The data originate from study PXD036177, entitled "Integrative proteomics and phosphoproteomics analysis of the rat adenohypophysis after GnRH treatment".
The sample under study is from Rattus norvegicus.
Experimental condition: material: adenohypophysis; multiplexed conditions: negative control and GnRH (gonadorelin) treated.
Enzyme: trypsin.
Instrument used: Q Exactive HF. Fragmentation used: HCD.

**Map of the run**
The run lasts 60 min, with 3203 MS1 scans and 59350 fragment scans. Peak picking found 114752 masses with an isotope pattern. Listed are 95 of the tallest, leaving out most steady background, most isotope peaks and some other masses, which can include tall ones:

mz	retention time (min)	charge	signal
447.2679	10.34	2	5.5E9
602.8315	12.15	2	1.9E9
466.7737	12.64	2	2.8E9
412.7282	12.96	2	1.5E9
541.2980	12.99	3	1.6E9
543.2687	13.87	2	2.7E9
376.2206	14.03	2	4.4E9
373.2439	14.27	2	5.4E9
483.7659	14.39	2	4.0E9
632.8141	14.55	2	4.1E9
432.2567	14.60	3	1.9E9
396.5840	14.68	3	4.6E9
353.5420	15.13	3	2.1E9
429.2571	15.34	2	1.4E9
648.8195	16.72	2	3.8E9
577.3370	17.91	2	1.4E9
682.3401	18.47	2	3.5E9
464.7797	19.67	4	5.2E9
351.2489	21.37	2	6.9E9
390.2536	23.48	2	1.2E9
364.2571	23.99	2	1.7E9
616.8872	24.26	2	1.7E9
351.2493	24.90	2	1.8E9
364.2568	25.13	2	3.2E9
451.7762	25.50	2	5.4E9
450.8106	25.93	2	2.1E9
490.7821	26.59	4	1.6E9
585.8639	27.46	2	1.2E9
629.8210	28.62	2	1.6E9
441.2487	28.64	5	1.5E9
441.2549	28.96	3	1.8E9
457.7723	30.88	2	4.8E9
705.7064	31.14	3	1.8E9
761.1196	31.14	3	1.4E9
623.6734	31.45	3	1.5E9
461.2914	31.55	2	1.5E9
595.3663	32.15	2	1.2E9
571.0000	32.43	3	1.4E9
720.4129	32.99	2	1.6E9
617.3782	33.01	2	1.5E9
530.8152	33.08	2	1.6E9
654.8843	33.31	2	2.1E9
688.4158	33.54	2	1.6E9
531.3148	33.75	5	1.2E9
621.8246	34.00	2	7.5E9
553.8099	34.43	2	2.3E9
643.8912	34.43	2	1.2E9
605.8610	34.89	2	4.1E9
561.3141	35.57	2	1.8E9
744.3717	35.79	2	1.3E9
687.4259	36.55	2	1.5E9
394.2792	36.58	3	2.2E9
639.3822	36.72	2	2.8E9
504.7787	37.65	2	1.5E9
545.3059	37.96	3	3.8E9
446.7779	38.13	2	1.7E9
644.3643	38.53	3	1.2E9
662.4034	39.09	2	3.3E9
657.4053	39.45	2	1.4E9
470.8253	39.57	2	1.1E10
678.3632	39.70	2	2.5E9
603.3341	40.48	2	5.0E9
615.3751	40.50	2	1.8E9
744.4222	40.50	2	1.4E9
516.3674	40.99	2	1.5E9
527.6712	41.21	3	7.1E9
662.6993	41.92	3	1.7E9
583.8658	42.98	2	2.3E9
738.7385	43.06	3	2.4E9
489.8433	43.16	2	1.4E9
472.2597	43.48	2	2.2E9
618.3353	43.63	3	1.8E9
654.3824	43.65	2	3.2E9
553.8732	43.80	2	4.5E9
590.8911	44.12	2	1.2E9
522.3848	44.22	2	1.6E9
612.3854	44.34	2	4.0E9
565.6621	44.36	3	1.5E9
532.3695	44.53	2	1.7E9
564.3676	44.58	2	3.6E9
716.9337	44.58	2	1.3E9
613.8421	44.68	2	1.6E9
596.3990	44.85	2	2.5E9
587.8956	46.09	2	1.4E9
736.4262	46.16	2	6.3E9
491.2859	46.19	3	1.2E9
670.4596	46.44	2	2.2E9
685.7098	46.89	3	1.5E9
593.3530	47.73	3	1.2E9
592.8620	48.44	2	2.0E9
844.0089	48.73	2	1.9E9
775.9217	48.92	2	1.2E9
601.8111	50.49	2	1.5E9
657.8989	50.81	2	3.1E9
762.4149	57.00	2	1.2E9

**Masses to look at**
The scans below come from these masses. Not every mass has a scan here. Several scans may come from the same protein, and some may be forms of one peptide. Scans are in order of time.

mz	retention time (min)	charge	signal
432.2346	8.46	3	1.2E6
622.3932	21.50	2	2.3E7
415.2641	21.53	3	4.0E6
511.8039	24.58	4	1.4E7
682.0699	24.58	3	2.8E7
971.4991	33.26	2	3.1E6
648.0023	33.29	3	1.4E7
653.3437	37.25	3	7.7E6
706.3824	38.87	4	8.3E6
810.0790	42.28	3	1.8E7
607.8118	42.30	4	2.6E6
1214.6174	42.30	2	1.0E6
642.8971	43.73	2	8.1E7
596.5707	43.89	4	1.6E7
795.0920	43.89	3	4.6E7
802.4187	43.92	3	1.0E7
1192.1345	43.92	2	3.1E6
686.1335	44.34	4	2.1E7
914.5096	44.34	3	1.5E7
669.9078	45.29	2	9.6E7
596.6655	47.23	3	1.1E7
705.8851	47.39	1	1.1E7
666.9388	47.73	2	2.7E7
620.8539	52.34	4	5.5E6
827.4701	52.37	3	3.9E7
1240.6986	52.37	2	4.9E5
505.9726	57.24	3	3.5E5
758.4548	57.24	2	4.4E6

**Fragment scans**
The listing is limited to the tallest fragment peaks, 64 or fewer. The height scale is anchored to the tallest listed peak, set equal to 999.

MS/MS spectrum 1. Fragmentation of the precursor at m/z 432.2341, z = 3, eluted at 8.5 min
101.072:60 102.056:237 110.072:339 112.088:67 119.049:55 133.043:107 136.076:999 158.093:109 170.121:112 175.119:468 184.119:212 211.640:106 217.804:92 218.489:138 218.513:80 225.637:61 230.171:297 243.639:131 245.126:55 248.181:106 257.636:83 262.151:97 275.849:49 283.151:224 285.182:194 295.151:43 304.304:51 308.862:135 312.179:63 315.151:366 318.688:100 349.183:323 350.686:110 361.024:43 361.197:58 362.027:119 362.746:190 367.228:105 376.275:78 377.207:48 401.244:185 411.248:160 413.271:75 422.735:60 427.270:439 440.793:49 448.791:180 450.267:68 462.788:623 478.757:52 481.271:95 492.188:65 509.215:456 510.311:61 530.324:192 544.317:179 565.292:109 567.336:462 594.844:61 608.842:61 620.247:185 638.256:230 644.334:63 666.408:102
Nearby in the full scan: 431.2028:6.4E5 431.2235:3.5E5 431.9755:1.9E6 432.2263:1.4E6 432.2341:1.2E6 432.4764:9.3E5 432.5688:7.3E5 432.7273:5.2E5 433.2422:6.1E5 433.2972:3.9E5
Putative IDs:
- [+229.1629]-M[+15.9949]HDVGVVHR [0.99]
Source protein: Ribosomal protein S6 kinase (Rps6ka5, D3ZY17)
Explained peaks: 110.072 = immonium H, 112.088 = immonium R-NH3, 158.093 = y1-NH3, 175.119 = y1, 230.171 = cleaved tag, 257.636 = b2++, 295.151 = y2-NH3, 312.179 = y2, 315.151 = b3++, 377.207 = b1, 411.248 = y3, 450.267 = b2-CH4SO, 510.311 = y4, 565.292 = b3-CH4SO, 567.336 = y5, 666.408 = y6

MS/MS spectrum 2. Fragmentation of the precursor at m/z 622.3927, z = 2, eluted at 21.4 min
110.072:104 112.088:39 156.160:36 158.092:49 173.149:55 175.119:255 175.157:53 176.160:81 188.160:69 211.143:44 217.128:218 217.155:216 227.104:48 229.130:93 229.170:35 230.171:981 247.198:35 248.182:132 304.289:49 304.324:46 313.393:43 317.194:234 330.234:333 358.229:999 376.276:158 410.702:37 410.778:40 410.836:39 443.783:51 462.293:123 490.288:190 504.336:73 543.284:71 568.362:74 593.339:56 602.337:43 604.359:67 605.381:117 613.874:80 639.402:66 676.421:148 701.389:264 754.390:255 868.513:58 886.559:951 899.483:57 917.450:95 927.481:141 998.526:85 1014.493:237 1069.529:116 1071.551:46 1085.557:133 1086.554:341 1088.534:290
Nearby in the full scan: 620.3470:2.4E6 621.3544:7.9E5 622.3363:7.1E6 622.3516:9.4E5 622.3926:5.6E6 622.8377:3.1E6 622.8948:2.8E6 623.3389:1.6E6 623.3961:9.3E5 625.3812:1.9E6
Putative IDs:
- [+229.1629]-QPLATQK[+229.1629] [0.95]
Source protein: Microtubule-associated protein 1B (Map1b, P15205)
Explained peaks: 230.171 = cleaved tag, 330.234 = a1, 358.229 = b1, 376.276 = y1, 443.783 = y6++, 504.336 = y2, 568.362 = b3, 605.381 = y3, 639.402 = b4, 676.421 = y4, 868.513 = b6, 886.559 = y6

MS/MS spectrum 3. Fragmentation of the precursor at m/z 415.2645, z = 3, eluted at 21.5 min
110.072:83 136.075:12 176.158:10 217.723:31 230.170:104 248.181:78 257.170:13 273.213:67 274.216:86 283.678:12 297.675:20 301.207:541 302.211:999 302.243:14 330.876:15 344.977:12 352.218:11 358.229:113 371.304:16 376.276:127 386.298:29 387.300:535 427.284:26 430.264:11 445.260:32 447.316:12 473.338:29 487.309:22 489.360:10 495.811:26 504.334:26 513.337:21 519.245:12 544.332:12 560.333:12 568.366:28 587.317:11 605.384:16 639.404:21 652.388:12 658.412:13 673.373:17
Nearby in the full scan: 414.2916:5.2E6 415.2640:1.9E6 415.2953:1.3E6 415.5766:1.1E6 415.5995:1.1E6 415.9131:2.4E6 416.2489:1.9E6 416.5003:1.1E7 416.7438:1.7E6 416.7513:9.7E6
The same neutral mass as scan 2, at another charge and at about the same time. Shared peaks include that scan's b1, b3, b4, y1, y2 and y3.
Putative IDs:
- [+229.1629]-QPLATQK[+229.1629] [0.90]
Source protein: Microtubule-associated protein 1B (Map1b, P15205)
Explained peaks: 230.170 = cleaved tag, 358.229 = b1, 376.276 = y1, 427.284 = a2, 487.309 = y2-NH3, 504.334 = y2, 568.366 = b3, 605.384 = y3, 639.404 = b4, 658.412 = y4-H2O

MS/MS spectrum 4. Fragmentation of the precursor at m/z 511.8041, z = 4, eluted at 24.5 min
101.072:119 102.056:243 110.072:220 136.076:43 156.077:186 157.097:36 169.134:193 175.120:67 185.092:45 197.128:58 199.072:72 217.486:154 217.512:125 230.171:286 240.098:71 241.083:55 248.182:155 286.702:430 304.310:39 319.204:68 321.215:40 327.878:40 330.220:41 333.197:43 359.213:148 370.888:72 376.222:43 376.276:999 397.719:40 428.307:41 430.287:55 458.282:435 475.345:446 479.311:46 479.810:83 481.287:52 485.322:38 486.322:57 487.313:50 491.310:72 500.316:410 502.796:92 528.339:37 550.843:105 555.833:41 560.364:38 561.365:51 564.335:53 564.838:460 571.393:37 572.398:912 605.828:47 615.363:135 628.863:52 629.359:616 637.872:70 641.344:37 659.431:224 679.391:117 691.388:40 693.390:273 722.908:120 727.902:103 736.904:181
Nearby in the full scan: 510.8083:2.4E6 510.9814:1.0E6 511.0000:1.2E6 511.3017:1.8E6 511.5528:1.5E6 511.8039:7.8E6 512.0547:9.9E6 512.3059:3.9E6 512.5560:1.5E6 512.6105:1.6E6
Putative IDs:
- [+229.1629]-EVPSK[+229.1629]EEQSPVK[+229.1629] [0.99]
Source protein: Microtubule-associated protein 1B (Map1b, P15205)
Explained peaks: 101.072 = immonium Q, 102.056 = immonium E, 157.097 = int(PS-CO), 169.134 = int(VP-CO), 185.092 = int(PS), 197.128 = int(VP), 230.171 = cleaved tag, 286.702 = y3++, 321.215 = y4-H2O++, 330.220 = y4++, 359.213 = b1, 376.276 = y1, 430.287 = a2, 458.282 = b2, 475.345 = y2, 491.310 = b5-H2O++, 500.316 = b5++, 555.833 = b6-H2O++, 564.838 = b6++, 572.398 = y3, 629.359 = b7++, 659.431 = y4, 693.390 = b8++, 727.902 = b9-H2O++, 736.904 = b9++

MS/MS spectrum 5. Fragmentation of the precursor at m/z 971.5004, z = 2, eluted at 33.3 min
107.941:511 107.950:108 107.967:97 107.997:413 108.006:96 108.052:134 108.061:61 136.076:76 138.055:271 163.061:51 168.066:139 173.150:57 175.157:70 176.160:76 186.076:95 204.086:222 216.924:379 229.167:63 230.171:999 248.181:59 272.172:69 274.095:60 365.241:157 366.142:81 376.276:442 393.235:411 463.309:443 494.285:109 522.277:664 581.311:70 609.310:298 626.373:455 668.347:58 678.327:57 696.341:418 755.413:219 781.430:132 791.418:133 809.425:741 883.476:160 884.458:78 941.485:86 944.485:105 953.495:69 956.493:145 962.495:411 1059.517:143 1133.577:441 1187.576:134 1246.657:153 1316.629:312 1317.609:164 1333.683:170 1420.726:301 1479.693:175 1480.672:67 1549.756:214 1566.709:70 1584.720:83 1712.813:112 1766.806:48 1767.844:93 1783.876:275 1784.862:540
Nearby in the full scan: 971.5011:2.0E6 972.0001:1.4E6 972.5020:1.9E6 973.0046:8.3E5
Putative IDs:
- [+229.1629]-YESSLYSQEYSK[+229.1629] [0.99]
Source protein: Microtubule-associated protein 1B (Map1b, P15205)
Explained peaks: 136.076 = immonium Y, 230.171 = cleaved tag, 365.241 = a1, 376.276 = y1, 393.235 = b1, 463.309 = y2, 494.285 = a2, 522.277 = b2, 581.311 = a3, 609.310 = b3, 626.373 = y3, 668.347 = a4, 678.327 = b4-H2O, 696.341 = b4, 755.413 = y4, 781.430 = a5, 791.418 = b5-H2O, 809.425 = b5, 883.476 = y5, 962.495 = parent-H2O++, 1059.517 = b7, 1133.577 = y7, 1187.576 = b8, 1246.657 = y8, 1316.629 = b9, 1333.683 = y9, 1420.726 = y10, 1479.693 = b10, 1549.756 = y11, 1566.709 = b11

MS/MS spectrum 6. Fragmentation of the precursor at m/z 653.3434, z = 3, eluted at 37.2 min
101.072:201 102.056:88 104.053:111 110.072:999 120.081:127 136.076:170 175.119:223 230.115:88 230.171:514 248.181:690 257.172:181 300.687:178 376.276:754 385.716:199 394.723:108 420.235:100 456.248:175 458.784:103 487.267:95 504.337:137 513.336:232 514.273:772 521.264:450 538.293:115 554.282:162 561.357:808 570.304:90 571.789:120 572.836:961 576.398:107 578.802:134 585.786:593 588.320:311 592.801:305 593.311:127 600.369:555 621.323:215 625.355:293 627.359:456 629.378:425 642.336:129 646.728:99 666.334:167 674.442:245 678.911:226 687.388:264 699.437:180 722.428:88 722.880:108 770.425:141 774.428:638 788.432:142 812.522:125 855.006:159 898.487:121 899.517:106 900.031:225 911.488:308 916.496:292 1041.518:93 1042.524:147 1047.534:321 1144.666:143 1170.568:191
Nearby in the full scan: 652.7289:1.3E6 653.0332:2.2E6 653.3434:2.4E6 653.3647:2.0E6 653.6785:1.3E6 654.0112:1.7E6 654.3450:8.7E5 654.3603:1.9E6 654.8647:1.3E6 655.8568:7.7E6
Putative IDs:
- [+229.1629]-DAATVTQMHFLPGQGR [0.99]
Source protein: Lethal(2) giant larvae protein homolog 1 (Llgl1, Q8K4K5)
Explained peaks: 101.072 = immonium Q, 104.053 = immonium M, 110.072 = immonium H, 120.081 = immonium F, 175.119 = y1, 230.115 = int(TQ), 230.171 = cleaved tag, 456.248 = y8++, 487.267 = b3, 514.273 = y5, 570.304 = b4-H2O, 588.320 = b4, 592.801 = b9++, 627.359 = y6, 666.334 = b10++, 687.388 = b5, 722.880 = b11++, 770.425 = b6-H2O, 774.428 = y7, 788.432 = b6, 898.487 = b7-H2O, 911.488 = y8, 916.496 = b7, 1042.524 = y9, 1047.534 = b8

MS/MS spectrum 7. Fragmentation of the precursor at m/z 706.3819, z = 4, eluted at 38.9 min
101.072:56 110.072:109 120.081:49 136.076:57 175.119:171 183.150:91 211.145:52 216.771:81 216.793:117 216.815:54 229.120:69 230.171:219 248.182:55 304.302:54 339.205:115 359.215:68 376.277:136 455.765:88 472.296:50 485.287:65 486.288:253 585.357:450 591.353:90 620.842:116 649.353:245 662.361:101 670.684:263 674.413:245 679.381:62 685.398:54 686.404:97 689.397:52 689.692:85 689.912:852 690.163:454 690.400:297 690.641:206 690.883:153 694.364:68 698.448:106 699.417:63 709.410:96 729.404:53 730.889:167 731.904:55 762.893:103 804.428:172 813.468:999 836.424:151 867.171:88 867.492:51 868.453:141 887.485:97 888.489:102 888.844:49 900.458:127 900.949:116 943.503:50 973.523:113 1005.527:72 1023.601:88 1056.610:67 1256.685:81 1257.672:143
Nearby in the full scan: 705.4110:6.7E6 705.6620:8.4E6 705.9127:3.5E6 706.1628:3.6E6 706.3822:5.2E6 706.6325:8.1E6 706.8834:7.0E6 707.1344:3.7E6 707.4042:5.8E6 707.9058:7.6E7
Putative IDs:
- [+229.1629]-NAAVIDPLQFHM[+15.9949]GVDRPGVTNVAR [0.99]
Source protein: Ribosomal protein S6 kinase (Rps6ka5, D3ZY17)
Explained peaks: 101.072 = immonium Q, 110.072 = immonium H, 120.081 = immonium F, 175.119 = y1, 230.171 = cleaved tag, 339.205 = int(PLQ), 485.287 = y9++, 486.288 = b3, 585.357 = b4, 620.842 = y12++, 662.361 = y13-CH4SO++, 670.684 = b16+++, 694.364 = y13++, 698.448 = b5, 730.889 = y14-CH4SO++, 762.893 = y14++, 804.428 = y15-CH4SO++, 813.468 = b6, 836.424 = y15++, 868.453 = y16-CH4SO++, 900.458 = y16++, 1005.527 = b16++, 1023.601 = b8

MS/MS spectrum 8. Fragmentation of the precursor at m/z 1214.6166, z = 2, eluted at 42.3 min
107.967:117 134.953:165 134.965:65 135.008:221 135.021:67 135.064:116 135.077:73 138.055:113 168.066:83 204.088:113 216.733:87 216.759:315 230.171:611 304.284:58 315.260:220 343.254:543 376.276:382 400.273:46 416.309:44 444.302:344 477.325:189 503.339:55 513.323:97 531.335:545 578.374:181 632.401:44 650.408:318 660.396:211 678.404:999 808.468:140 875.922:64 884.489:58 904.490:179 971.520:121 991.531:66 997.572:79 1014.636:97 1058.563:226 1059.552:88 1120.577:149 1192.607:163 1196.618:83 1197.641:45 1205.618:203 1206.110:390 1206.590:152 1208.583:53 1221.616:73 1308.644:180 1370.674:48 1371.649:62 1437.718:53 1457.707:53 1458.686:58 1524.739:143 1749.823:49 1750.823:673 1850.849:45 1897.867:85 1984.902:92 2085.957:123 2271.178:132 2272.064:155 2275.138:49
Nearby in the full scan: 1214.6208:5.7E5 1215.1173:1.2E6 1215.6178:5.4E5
Putative IDs:
- [+229.1629]-ITSFPESESYSYETTTK[+229.1629] [0.99]
Source protein: Microtubule-associated protein 1B (Map1b, P15205)
Explained peaks: 230.171 = cleaved tag, 315.260 = a1, 343.254 = b1, 376.276 = y1, 416.309 = a2, 444.302 = b2, 477.325 = y2, 503.339 = a3, 513.323 = b3-H2O, 531.335 = b3, 578.374 = y3, 650.408 = a4, 660.396 = b4-H2O, 678.404 = b4, 808.468 = y5, 875.922 = y13++, 904.490 = b6, 971.520 = y6, 991.531 = b7, 1058.563 = y7, 1120.577 = b8, 1205.618 = parent-H2O++, 1206.110 = parent-NH3++, 1221.616 = y8, 1308.644 = y9, 1370.674 = b10, 1437.718 = y10, 1457.707 = b11, 1524.739 = y11, 1749.823 = b13, 1750.823 = y13, 1850.849 = b14, 1897.867 = y14, 1984.902 = y15, 2085.957 = y16

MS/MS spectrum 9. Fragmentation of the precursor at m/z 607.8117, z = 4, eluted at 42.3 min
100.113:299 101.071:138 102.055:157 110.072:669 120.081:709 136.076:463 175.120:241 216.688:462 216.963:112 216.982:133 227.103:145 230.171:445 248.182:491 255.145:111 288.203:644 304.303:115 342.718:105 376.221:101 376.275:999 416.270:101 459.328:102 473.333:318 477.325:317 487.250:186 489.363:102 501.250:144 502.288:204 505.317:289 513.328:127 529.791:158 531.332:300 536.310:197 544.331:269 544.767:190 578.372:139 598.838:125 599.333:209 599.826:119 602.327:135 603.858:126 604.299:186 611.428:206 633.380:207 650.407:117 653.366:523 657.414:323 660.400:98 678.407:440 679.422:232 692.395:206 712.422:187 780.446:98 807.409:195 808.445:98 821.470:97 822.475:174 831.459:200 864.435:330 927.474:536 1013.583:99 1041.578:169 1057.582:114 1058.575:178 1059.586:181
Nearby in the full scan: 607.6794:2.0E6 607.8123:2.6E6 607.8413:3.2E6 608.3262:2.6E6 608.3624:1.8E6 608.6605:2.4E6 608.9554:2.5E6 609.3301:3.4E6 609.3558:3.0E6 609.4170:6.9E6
The same neutral mass as scan 8, at another charge and at about the same time. Recurring here: that scan's b3, b4, y1, y2, y3 and y7.
Putative IDs:
- [+229.1629]-ITSFPESESYSYETTTK[+229.1629] [0.90]
Source protein: Microtubule-associated protein 1B (Map1b, P15205)
Explained peaks: 102.055 = immonium E, 120.081 = immonium F, 136.076 = immonium Y, 230.171 = cleaved tag, 376.275 = y1, 477.325 = y2, 513.328 = b3-H2O, 529.791 = y7++, 531.332 = b3, 578.372 = y3, 650.407 = a4, 660.400 = b4-H2O, 678.407 = b4, 679.422 = y4, 1058.575 = y7, 1059.586 = y7 13C

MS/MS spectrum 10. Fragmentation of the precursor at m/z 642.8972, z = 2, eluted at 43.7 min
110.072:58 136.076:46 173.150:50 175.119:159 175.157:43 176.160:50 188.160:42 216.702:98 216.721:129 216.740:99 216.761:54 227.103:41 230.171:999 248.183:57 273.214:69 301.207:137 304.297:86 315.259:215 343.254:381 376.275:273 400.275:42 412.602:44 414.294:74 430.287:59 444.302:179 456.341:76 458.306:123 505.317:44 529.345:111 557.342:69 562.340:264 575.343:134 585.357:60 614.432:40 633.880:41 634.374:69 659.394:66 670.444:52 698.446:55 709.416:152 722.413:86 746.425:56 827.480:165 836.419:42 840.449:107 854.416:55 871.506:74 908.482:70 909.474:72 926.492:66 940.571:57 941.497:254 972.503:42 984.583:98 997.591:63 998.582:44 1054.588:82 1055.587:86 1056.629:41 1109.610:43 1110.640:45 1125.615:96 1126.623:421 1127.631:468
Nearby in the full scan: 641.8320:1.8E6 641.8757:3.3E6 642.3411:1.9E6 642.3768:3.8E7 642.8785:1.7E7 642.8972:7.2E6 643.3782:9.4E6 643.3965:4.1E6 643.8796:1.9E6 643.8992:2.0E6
Putative IDs:
- [+229.1629]-AIGNIELGIR [0.99]
Source protein: Microtubule-associated protein 1B (Map1b, P15205)
Explained peaks: 175.119 = y1, 230.171 = cleaved tag, 273.214 = a1, 301.207 = b1, 414.294 = b2, 458.306 = y4, 585.357 = b4, 633.880 = parent-H2O++, 634.374 = parent-NH3++, 670.444 = a5, 698.446 = b5, 827.480 = b6, 871.506 = y8, 940.571 = b7, 984.583 = y9, 997.591 = b8

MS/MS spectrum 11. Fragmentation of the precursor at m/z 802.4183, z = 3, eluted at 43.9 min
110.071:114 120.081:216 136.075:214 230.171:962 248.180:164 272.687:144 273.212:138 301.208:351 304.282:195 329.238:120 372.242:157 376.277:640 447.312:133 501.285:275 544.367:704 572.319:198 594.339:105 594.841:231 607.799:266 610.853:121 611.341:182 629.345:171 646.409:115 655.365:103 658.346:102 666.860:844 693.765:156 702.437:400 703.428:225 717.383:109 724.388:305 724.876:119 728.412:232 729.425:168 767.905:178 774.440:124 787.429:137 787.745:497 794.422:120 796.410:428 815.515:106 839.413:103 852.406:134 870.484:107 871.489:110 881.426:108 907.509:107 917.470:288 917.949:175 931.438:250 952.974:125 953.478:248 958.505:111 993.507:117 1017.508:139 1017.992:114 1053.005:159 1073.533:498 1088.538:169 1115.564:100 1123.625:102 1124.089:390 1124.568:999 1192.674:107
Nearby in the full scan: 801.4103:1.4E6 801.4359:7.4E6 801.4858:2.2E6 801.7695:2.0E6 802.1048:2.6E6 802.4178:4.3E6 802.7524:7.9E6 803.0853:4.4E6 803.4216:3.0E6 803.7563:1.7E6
Putative IDs: unidentified

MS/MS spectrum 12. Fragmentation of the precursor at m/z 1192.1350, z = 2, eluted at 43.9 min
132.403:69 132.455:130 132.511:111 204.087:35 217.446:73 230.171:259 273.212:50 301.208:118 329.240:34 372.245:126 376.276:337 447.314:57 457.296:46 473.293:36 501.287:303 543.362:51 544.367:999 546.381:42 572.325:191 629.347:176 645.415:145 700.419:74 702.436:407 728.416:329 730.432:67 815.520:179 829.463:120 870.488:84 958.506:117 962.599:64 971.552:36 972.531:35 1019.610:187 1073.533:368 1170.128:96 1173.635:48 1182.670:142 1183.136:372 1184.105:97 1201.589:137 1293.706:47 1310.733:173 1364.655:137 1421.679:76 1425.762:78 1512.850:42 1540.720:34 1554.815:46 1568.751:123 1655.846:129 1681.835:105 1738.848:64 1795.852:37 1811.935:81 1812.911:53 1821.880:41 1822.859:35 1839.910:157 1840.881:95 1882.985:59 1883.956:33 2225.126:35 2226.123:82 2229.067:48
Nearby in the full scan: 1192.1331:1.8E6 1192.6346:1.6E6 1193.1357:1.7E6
Putative IDs:
- [+229.1629]-AAEAGVTEDQYGFLGTPAK[+229.1629] [0.99]
Source protein: Microtubule-associated protein 1B (Map1b, P15205)
Explained peaks: 230.171 = cleaved tag, 273.212 = a1, 301.208 = b1, 372.245 = b2, 376.276 = y1, 447.314 = y2, 473.293 = a3, 501.287 = b3, 544.367 = y3, 572.325 = b4, 629.347 = b5, 645.415 = y4, 700.419 = a6, 702.436 = y5, 728.416 = b6, 815.520 = y6, 829.463 = b7, 958.506 = b8, 1019.610 = y8, 1073.533 = b9, 1182.670 = y9, 1183.136 = parent-H2O++, 1201.589 = b10, 1293.706 = y10-NH3, 1310.733 = y10, 1364.655 = b11, 1421.679 = b12, 1425.762 = y11, 1554.815 = y12, 1568.751 = b13, 1655.846 = y13, 1681.835 = b14, 1738.848 = b15, 1811.935 = y15, 1821.880 = b16-H2O, 1822.859 = b16-NH3, 1839.910 = b16, 1882.985 = y16

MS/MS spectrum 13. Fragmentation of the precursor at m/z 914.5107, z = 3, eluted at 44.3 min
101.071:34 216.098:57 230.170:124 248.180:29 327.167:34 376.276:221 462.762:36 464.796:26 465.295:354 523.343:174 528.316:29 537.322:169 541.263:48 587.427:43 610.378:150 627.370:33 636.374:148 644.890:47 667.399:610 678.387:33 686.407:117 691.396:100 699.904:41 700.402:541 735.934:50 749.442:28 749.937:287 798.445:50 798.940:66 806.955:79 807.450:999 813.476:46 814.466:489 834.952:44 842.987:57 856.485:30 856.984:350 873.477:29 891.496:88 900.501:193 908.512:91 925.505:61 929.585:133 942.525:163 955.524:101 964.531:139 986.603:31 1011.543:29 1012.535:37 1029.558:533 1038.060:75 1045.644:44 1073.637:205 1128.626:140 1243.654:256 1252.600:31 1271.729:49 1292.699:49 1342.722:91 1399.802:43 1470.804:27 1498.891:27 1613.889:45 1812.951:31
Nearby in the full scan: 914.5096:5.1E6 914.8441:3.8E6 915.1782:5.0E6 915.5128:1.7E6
Putative IDs:
- [+229.1629]-K[+229.1629]LGGDGSPTQVDVSQFGSFK[+229.1629] [0.99]
Source protein: Microtubule-associated protein 1B (Map1b, P15205)
Explained peaks: 101.071 = immonium Q, 216.098 = int(SQ), 230.170 = cleaved tag, 327.167 = int(PTQ), 376.276 = y1, 462.762 = y6-H2O++, 465.295 = b5++, 523.343 = y2, 528.316 = b7-H2O++, 537.322 = b7++, 541.263 = int(PTQVD), 587.427 = b1, 610.378 = y3, 627.370 = b9-H2O++, 636.374 = b9++, 667.399 = y4, 691.396 = b10-H2O++, 700.402 = b10++, 749.937 = b11++, 798.445 = b12-H2O++, 798.940 = b12-NH3++, 807.450 = b12++, 814.466 = y5, 834.952 = y13++, 856.984 = b13++, 891.496 = b14-H2O++, 900.501 = b14++, 908.512 = parent-H2O+++, 925.505 = y6-NH3, 929.585 = b5, 942.525 = y6, 955.524 = b15-H2O++, 964.531 = b15++, 986.603 = b6, 1011.543 = y7-H2O, 1012.535 = y7-NH3, 1029.558 = y7, 1038.060 = b16++, 1045.644 = a7, 1073.637 = b7, 1128.626 = y8, 1243.654 = y9, 1271.729 = b9, 1342.722 = y10, 1399.802 = b10, 1613.889 = b12, 1812.951 = y15

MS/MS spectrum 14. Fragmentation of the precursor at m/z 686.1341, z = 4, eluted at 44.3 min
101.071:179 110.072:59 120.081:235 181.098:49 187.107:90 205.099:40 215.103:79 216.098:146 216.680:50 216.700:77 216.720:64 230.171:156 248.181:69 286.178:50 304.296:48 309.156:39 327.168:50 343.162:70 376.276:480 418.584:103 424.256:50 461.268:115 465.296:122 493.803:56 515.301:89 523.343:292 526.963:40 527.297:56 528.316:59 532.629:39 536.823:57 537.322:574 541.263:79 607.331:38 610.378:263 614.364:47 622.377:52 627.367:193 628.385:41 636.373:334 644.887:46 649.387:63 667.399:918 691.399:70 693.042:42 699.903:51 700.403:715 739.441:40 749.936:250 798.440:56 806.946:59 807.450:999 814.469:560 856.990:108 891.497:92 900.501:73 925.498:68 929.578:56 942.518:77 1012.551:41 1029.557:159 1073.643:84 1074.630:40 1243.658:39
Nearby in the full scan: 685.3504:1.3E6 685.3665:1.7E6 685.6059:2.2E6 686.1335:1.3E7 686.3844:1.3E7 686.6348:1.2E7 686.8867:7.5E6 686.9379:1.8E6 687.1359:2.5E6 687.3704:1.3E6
Same neutral mass as scan 13, at another charge and at about the same time. The peaks in common include scan 13's y1, y2, y3, y4, y5, y6, y7 and y9.
Putative IDs:
- [+229.1629]-K[+229.1629]LGGDGSPTQVDVSQFGSFK[+229.1629] [0.99]
Source protein: Microtubule-associated protein 1B (Map1b, P15205)
Explained peaks: 101.071 = immonium Q, 120.081 = immonium F, 187.107 = int(VS), 205.099 = int(FG), 215.103 = int(VD), 216.098 = int(SQ), 230.171 = cleaved tag, 309.156 = int(PTQ-H2O), 327.168 = int(PTQ), 343.162 = int(QVD), 376.276 = y1, 465.296 = b5++, 493.803 = b6++, 523.343 = y2, 528.316 = b7-H2O++, 537.322 = b7++, 541.263 = int(PTQVD), 610.378 = y3, 627.367 = b9-H2O++, 636.373 = b9++, 649.387 = y4-H2O, 667.399 = y4, 691.399 = b10-H2O++, 700.403 = b10++, 749.936 = b11++, 798.440 = b12-H2O++, 807.450 = b12++, 814.469 = y5, 856.990 = b13++, 891.497 = b14-H2O++, 900.501 = b14++, 925.498 = y6-NH3, 929.578 = b5, 942.518 = y6, 1029.557 = y7, 1073.643 = b7, 1243.658 = y9

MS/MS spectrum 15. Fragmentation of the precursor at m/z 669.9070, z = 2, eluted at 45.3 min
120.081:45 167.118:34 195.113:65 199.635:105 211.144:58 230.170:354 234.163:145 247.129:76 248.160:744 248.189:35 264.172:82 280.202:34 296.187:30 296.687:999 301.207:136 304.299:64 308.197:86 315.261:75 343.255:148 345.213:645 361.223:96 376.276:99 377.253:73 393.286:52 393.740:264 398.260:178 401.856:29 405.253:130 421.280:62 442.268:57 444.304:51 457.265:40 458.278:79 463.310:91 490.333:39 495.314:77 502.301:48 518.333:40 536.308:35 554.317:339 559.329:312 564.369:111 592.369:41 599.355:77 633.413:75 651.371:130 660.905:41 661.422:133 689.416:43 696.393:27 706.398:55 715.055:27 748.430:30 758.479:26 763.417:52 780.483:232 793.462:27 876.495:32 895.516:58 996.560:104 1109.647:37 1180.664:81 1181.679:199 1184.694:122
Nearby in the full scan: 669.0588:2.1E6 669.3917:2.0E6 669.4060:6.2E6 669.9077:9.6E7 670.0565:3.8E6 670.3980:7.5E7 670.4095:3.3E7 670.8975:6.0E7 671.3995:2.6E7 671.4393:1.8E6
Putative IDs:
- [+229.1629]-LTDFGLSK[+229.1629] [0.55]
- [+229.1629]-ITDFGLSK[+229.1629] [0.40]
The sequence fits with Ile and with Leu.
Source protein: Ribosomal protein S6 kinase (Rps6ka5, D3ZY17) (or a close relative)
Explained peaks for the leading candidate: 120.081 = immonium F, 230.170 = cleaved tag, 315.261 = a1, 343.255 = b1, 376.276 = y1, 444.304 = b2, 463.310 = y2, 559.329 = b3, 633.413 = y4, 660.905 = parent-H2O++, 706.398 = b4, 763.417 = b5, 780.483 = y5, 876.495 = b6, 895.516 = y6, 996.560 = y7

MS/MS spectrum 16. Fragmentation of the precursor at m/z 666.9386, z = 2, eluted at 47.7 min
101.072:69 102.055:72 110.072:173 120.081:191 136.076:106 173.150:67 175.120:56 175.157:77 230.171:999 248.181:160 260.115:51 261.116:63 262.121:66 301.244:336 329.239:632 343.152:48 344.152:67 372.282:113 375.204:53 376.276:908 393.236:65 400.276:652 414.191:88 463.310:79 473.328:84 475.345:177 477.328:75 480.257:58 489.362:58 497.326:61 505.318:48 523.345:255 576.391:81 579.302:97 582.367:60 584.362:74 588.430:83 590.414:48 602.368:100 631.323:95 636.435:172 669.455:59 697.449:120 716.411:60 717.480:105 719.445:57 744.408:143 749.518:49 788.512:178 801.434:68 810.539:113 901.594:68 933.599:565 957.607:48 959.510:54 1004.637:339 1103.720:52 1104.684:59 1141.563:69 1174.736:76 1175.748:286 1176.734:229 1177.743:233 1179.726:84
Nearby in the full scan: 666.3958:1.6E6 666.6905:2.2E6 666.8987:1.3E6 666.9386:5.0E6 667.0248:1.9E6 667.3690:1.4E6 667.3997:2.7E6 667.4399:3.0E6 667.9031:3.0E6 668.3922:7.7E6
Putative IDs:
- [+229.1629]-VAPSILFK[+229.1629] [0.99]
Source protein: Ribosomal protein S6 kinase (Rps6ka5, D3ZY17)
Explained peaks: 120.081 = immonium F, 230.171 = cleaved tag, 301.244 = a1, 329.239 = b1, 372.282 = a2, 376.276 = y1, 400.276 = b2, 497.326 = b3, 523.345 = y2, 584.362 = b4, 636.435 = y3, 669.455 = a5, 697.449 = b5, 749.518 = y4, 810.539 = b6, 933.599 = y6, 957.607 = b7, 1004.637 = y7

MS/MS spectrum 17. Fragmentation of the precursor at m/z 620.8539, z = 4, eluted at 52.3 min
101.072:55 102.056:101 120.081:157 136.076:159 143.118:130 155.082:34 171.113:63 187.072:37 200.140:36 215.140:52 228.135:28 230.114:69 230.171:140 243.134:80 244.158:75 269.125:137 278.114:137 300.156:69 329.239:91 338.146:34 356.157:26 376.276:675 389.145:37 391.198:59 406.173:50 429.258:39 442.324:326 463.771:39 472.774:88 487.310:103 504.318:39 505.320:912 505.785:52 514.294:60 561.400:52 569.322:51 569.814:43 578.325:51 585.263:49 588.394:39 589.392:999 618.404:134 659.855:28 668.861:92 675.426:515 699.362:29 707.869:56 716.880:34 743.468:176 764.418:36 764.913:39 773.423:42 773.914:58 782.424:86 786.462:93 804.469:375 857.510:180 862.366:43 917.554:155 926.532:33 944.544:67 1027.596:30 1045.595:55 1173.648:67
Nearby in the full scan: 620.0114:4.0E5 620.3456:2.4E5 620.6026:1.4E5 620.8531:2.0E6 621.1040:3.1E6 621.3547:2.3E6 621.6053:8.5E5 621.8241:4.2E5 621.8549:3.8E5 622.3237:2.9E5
Putative IDs:
- [+229.1629]-VLFPGNSTQYNILEGLEK[+229.1629] [0.99]
Source protein: Microtubule-associated protein 1B (Map1b, P15205)
Explained peaks: 101.072 = immonium Q, 102.056 = immonium E, 120.081 = immonium F, 136.076 = immonium Y, 143.118 = int(GL-CO), 155.082 = int(PG), 171.113 = int(GL), 187.072 = int(EG), 200.140 = int(NI-CO), 215.140 = int(LE-CO), 228.135 = int(NI), 230.114 = int(TQ), 230.171 = cleaved tag, 243.134 = int(LE), 244.158 = y2-H2O++, 269.125 = int(PGN), 278.114 = int(YN), 300.156 = int(LEG), 329.239 = b1, 356.157 = int(PGNS), 376.276 = y1, 391.198 = int(YNI), 406.173 = int(QYN), 442.324 = b2, 487.310 = y2-H2O, 505.320 = y2, 561.400 = a3, 585.263 = int(PGNSTQ), 589.392 = b3, 618.404 = y3, 675.426 = y4, 743.468 = b5, 786.462 = y5-H2O, 804.469 = y5, 857.510 = b6, 917.554 = y6, 926.532 = b7-H2O, 944.544 = b7, 1045.595 = b8, 1173.648 = b9

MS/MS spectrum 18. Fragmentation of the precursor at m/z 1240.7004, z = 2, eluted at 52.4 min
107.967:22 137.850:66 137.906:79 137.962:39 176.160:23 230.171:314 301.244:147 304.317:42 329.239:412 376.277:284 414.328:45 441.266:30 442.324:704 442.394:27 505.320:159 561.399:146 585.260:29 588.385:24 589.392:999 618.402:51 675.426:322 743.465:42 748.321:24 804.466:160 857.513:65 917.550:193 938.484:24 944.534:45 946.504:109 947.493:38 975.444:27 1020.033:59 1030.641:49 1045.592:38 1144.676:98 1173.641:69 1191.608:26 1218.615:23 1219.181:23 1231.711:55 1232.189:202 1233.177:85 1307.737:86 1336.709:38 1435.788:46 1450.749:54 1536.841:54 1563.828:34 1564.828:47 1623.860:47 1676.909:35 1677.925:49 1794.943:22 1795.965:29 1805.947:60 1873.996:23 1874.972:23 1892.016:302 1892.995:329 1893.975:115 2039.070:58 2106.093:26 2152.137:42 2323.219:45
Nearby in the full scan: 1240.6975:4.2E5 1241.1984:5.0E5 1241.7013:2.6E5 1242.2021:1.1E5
Same neutral mass as scan 17, in a different charge state and at about the same time. Recurring here: that scan's b8, b9, y1, y2, y3, y4, y5 and y6.
Putative IDs:
- [+229.1629]-VLFPGNSTQYNILEGLEK[+229.1629] [0.99]
Source protein: Microtubule-associated protein 1B (Map1b, P15205)
Explained peaks: 230.171 = cleaved tag, 301.244 = a1, 329.239 = b1, 376.277 = y1, 414.328 = a2, 442.324 = b2, 505.320 = y2, 561.399 = a3, 585.260 = int(PGNSTQ), 589.392 = b3, 618.402 = y3, 675.426 = y4, 743.465 = b5, 804.466 = y5, 857.513 = b6, 917.550 = y6, 944.534 = b7, 946.504 = y15++, 1020.033 = y16++, 1030.641 = y7, 1045.592 = b8, 1144.676 = y8, 1173.641 = b9, 1231.711 = parent-H2O++, 1232.189 = parent-NH3++, 1307.737 = y9, 1336.709 = b10, 1435.788 = y10, 1450.749 = b11, 1536.841 = y11, 1563.828 = b12, 1564.828 = b12 13C, 1623.860 = y12, 1676.909 = b13, 1677.925 = b13 13C, 1794.943 = y14, 1805.947 = b14, 1873.996 = y15-H2O, 1874.972 = y15-NH3, 1892.016 = y15, 2039.070 = y16, 2152.137 = y17

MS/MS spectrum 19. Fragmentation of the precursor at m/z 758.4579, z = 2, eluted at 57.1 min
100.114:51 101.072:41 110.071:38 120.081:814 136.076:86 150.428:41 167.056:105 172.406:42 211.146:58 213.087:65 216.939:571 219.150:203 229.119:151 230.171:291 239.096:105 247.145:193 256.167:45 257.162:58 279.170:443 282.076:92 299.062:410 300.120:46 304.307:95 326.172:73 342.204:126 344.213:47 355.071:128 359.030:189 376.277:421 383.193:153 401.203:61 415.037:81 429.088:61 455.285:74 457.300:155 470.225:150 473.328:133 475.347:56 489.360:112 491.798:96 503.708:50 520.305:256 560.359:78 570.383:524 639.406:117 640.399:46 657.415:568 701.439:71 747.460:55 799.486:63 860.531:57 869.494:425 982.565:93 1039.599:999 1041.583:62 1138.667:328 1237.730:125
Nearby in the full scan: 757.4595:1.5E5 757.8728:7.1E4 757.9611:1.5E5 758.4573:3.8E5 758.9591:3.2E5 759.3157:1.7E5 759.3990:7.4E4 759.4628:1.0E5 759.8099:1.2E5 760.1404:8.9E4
Putative IDs:
- [+229.1629]-NLISPDLGVVFL [0.99]
Source protein: Microtubule-associated protein 1B (Map1b, P15205)
Explained peaks: 120.081 = immonium F, 213.087 = int(PD), 219.150 = int(VF-CO), 229.119 = int(DL), 230.171 = cleaved tag, 247.145 = int(VF), 256.167 = int(GVV), 279.170 = y2, 300.120 = int(SPD), 326.172 = int(PDL), 344.213 = b1, 383.193 = int(PDLG), 457.300 = b2, 570.383 = b3, 639.406 = b4-H2O, 657.415 = b4, 869.494 = b6, 1039.599 = b8, 1138.667 = b9, 1237.730 = b10

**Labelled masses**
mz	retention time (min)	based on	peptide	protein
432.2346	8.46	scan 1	[+229.1629]-M[+15.9949]HDVGVVHR	Rps6ka5
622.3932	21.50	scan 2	[+229.1629]-QPLATQK[+229.1629]	Map1b
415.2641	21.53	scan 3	[+229.1629]-QPLATQK[+229.1629]	Map1b
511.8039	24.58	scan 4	[+229.1629]-EVPSK[+229.1629]EEQSPVK[+229.1629]	Map1b
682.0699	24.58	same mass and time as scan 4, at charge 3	[+229.1629]-EVPSK[+229.1629]EEQSPVK[+229.1629]	Map1b
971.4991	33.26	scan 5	[+229.1629]-YESSLYSQEYSK[+229.1629]	Map1b
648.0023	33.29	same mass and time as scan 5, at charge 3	[+229.1629]-YESSLYSQEYSK[+229.1629]	Map1b
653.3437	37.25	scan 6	[+229.1629]-DAATVTQMHFLPGQGR	Llgl1
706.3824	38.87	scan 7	[+229.1629]-NAAVIDPLQFHM[+15.9949]GVDRPGVTNVAR	Rps6ka5
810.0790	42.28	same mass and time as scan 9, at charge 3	[+229.1629]-ITSFPESESYSYETTTK[+229.1629]	Map1b
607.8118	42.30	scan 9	[+229.1629]-ITSFPESESYSYETTTK[+229.1629]	Map1b
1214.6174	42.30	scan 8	[+229.1629]-ITSFPESESYSYETTTK[+229.1629]	Map1b
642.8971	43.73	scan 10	[+229.1629]-AIGNIELGIR	Map1b
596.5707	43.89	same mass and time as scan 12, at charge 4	[+229.1629]-AAEAGVTEDQYGFLGTPAK[+229.1629]	Map1b
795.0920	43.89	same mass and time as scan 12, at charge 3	[+229.1629]-AAEAGVTEDQYGFLGTPAK[+229.1629]	Map1b
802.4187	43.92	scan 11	unknown	-
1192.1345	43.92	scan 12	[+229.1629]-AAEAGVTEDQYGFLGTPAK[+229.1629]	Map1b
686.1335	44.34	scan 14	[+229.1629]-K[+229.1629]LGGDGSPTQVDVSQFGSFK[+229.1629]	Map1b
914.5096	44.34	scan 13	[+229.1629]-K[+229.1629]LGGDGSPTQVDVSQFGSFK[+229.1629]	Map1b
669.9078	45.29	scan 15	[+229.1629]-LTDFGLSK[+229.1629] (I or L uncertain)	Rps6ka5 (or a close relative)
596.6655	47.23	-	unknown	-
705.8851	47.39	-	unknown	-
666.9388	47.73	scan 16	[+229.1629]-VAPSILFK[+229.1629]	Rps6ka5
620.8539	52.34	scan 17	[+229.1629]-VLFPGNSTQYNILEGLEK[+229.1629]	Map1b
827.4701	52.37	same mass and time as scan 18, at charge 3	[+229.1629]-VLFPGNSTQYNILEGLEK[+229.1629]	Map1b
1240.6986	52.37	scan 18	[+229.1629]-VLFPGNSTQYNILEGLEK[+229.1629]	Map1b
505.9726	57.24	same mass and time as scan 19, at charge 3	[+229.1629]-NLISPDLGVVFL	Map1b
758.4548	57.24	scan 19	[+229.1629]-NLISPDLGVVFL	Map1b

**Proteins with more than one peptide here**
- Scans 1, 7, 15 and 16: 4 peptides of Ribosomal protein S6 kinase (Rps6ka5, D3ZY17). These scans cover residues 221-228, 406-413, 415-438 and 563-571 of its 827 residues. 1 of the peptides could also come from a close relative.
- Scans 2, 3, 4, 5, 8, 9, 10, 12, 13, 14, 17, 18 and 19: 9 peptides of Microtubule-associated protein 1B (Map1b, P15205). These scans cover residues 55-64, 348-359, 487-504, 513-519, 606-617, 1046-1064, 1159-1170, 1488-1507 and 2007-2023 of its 2461 residues.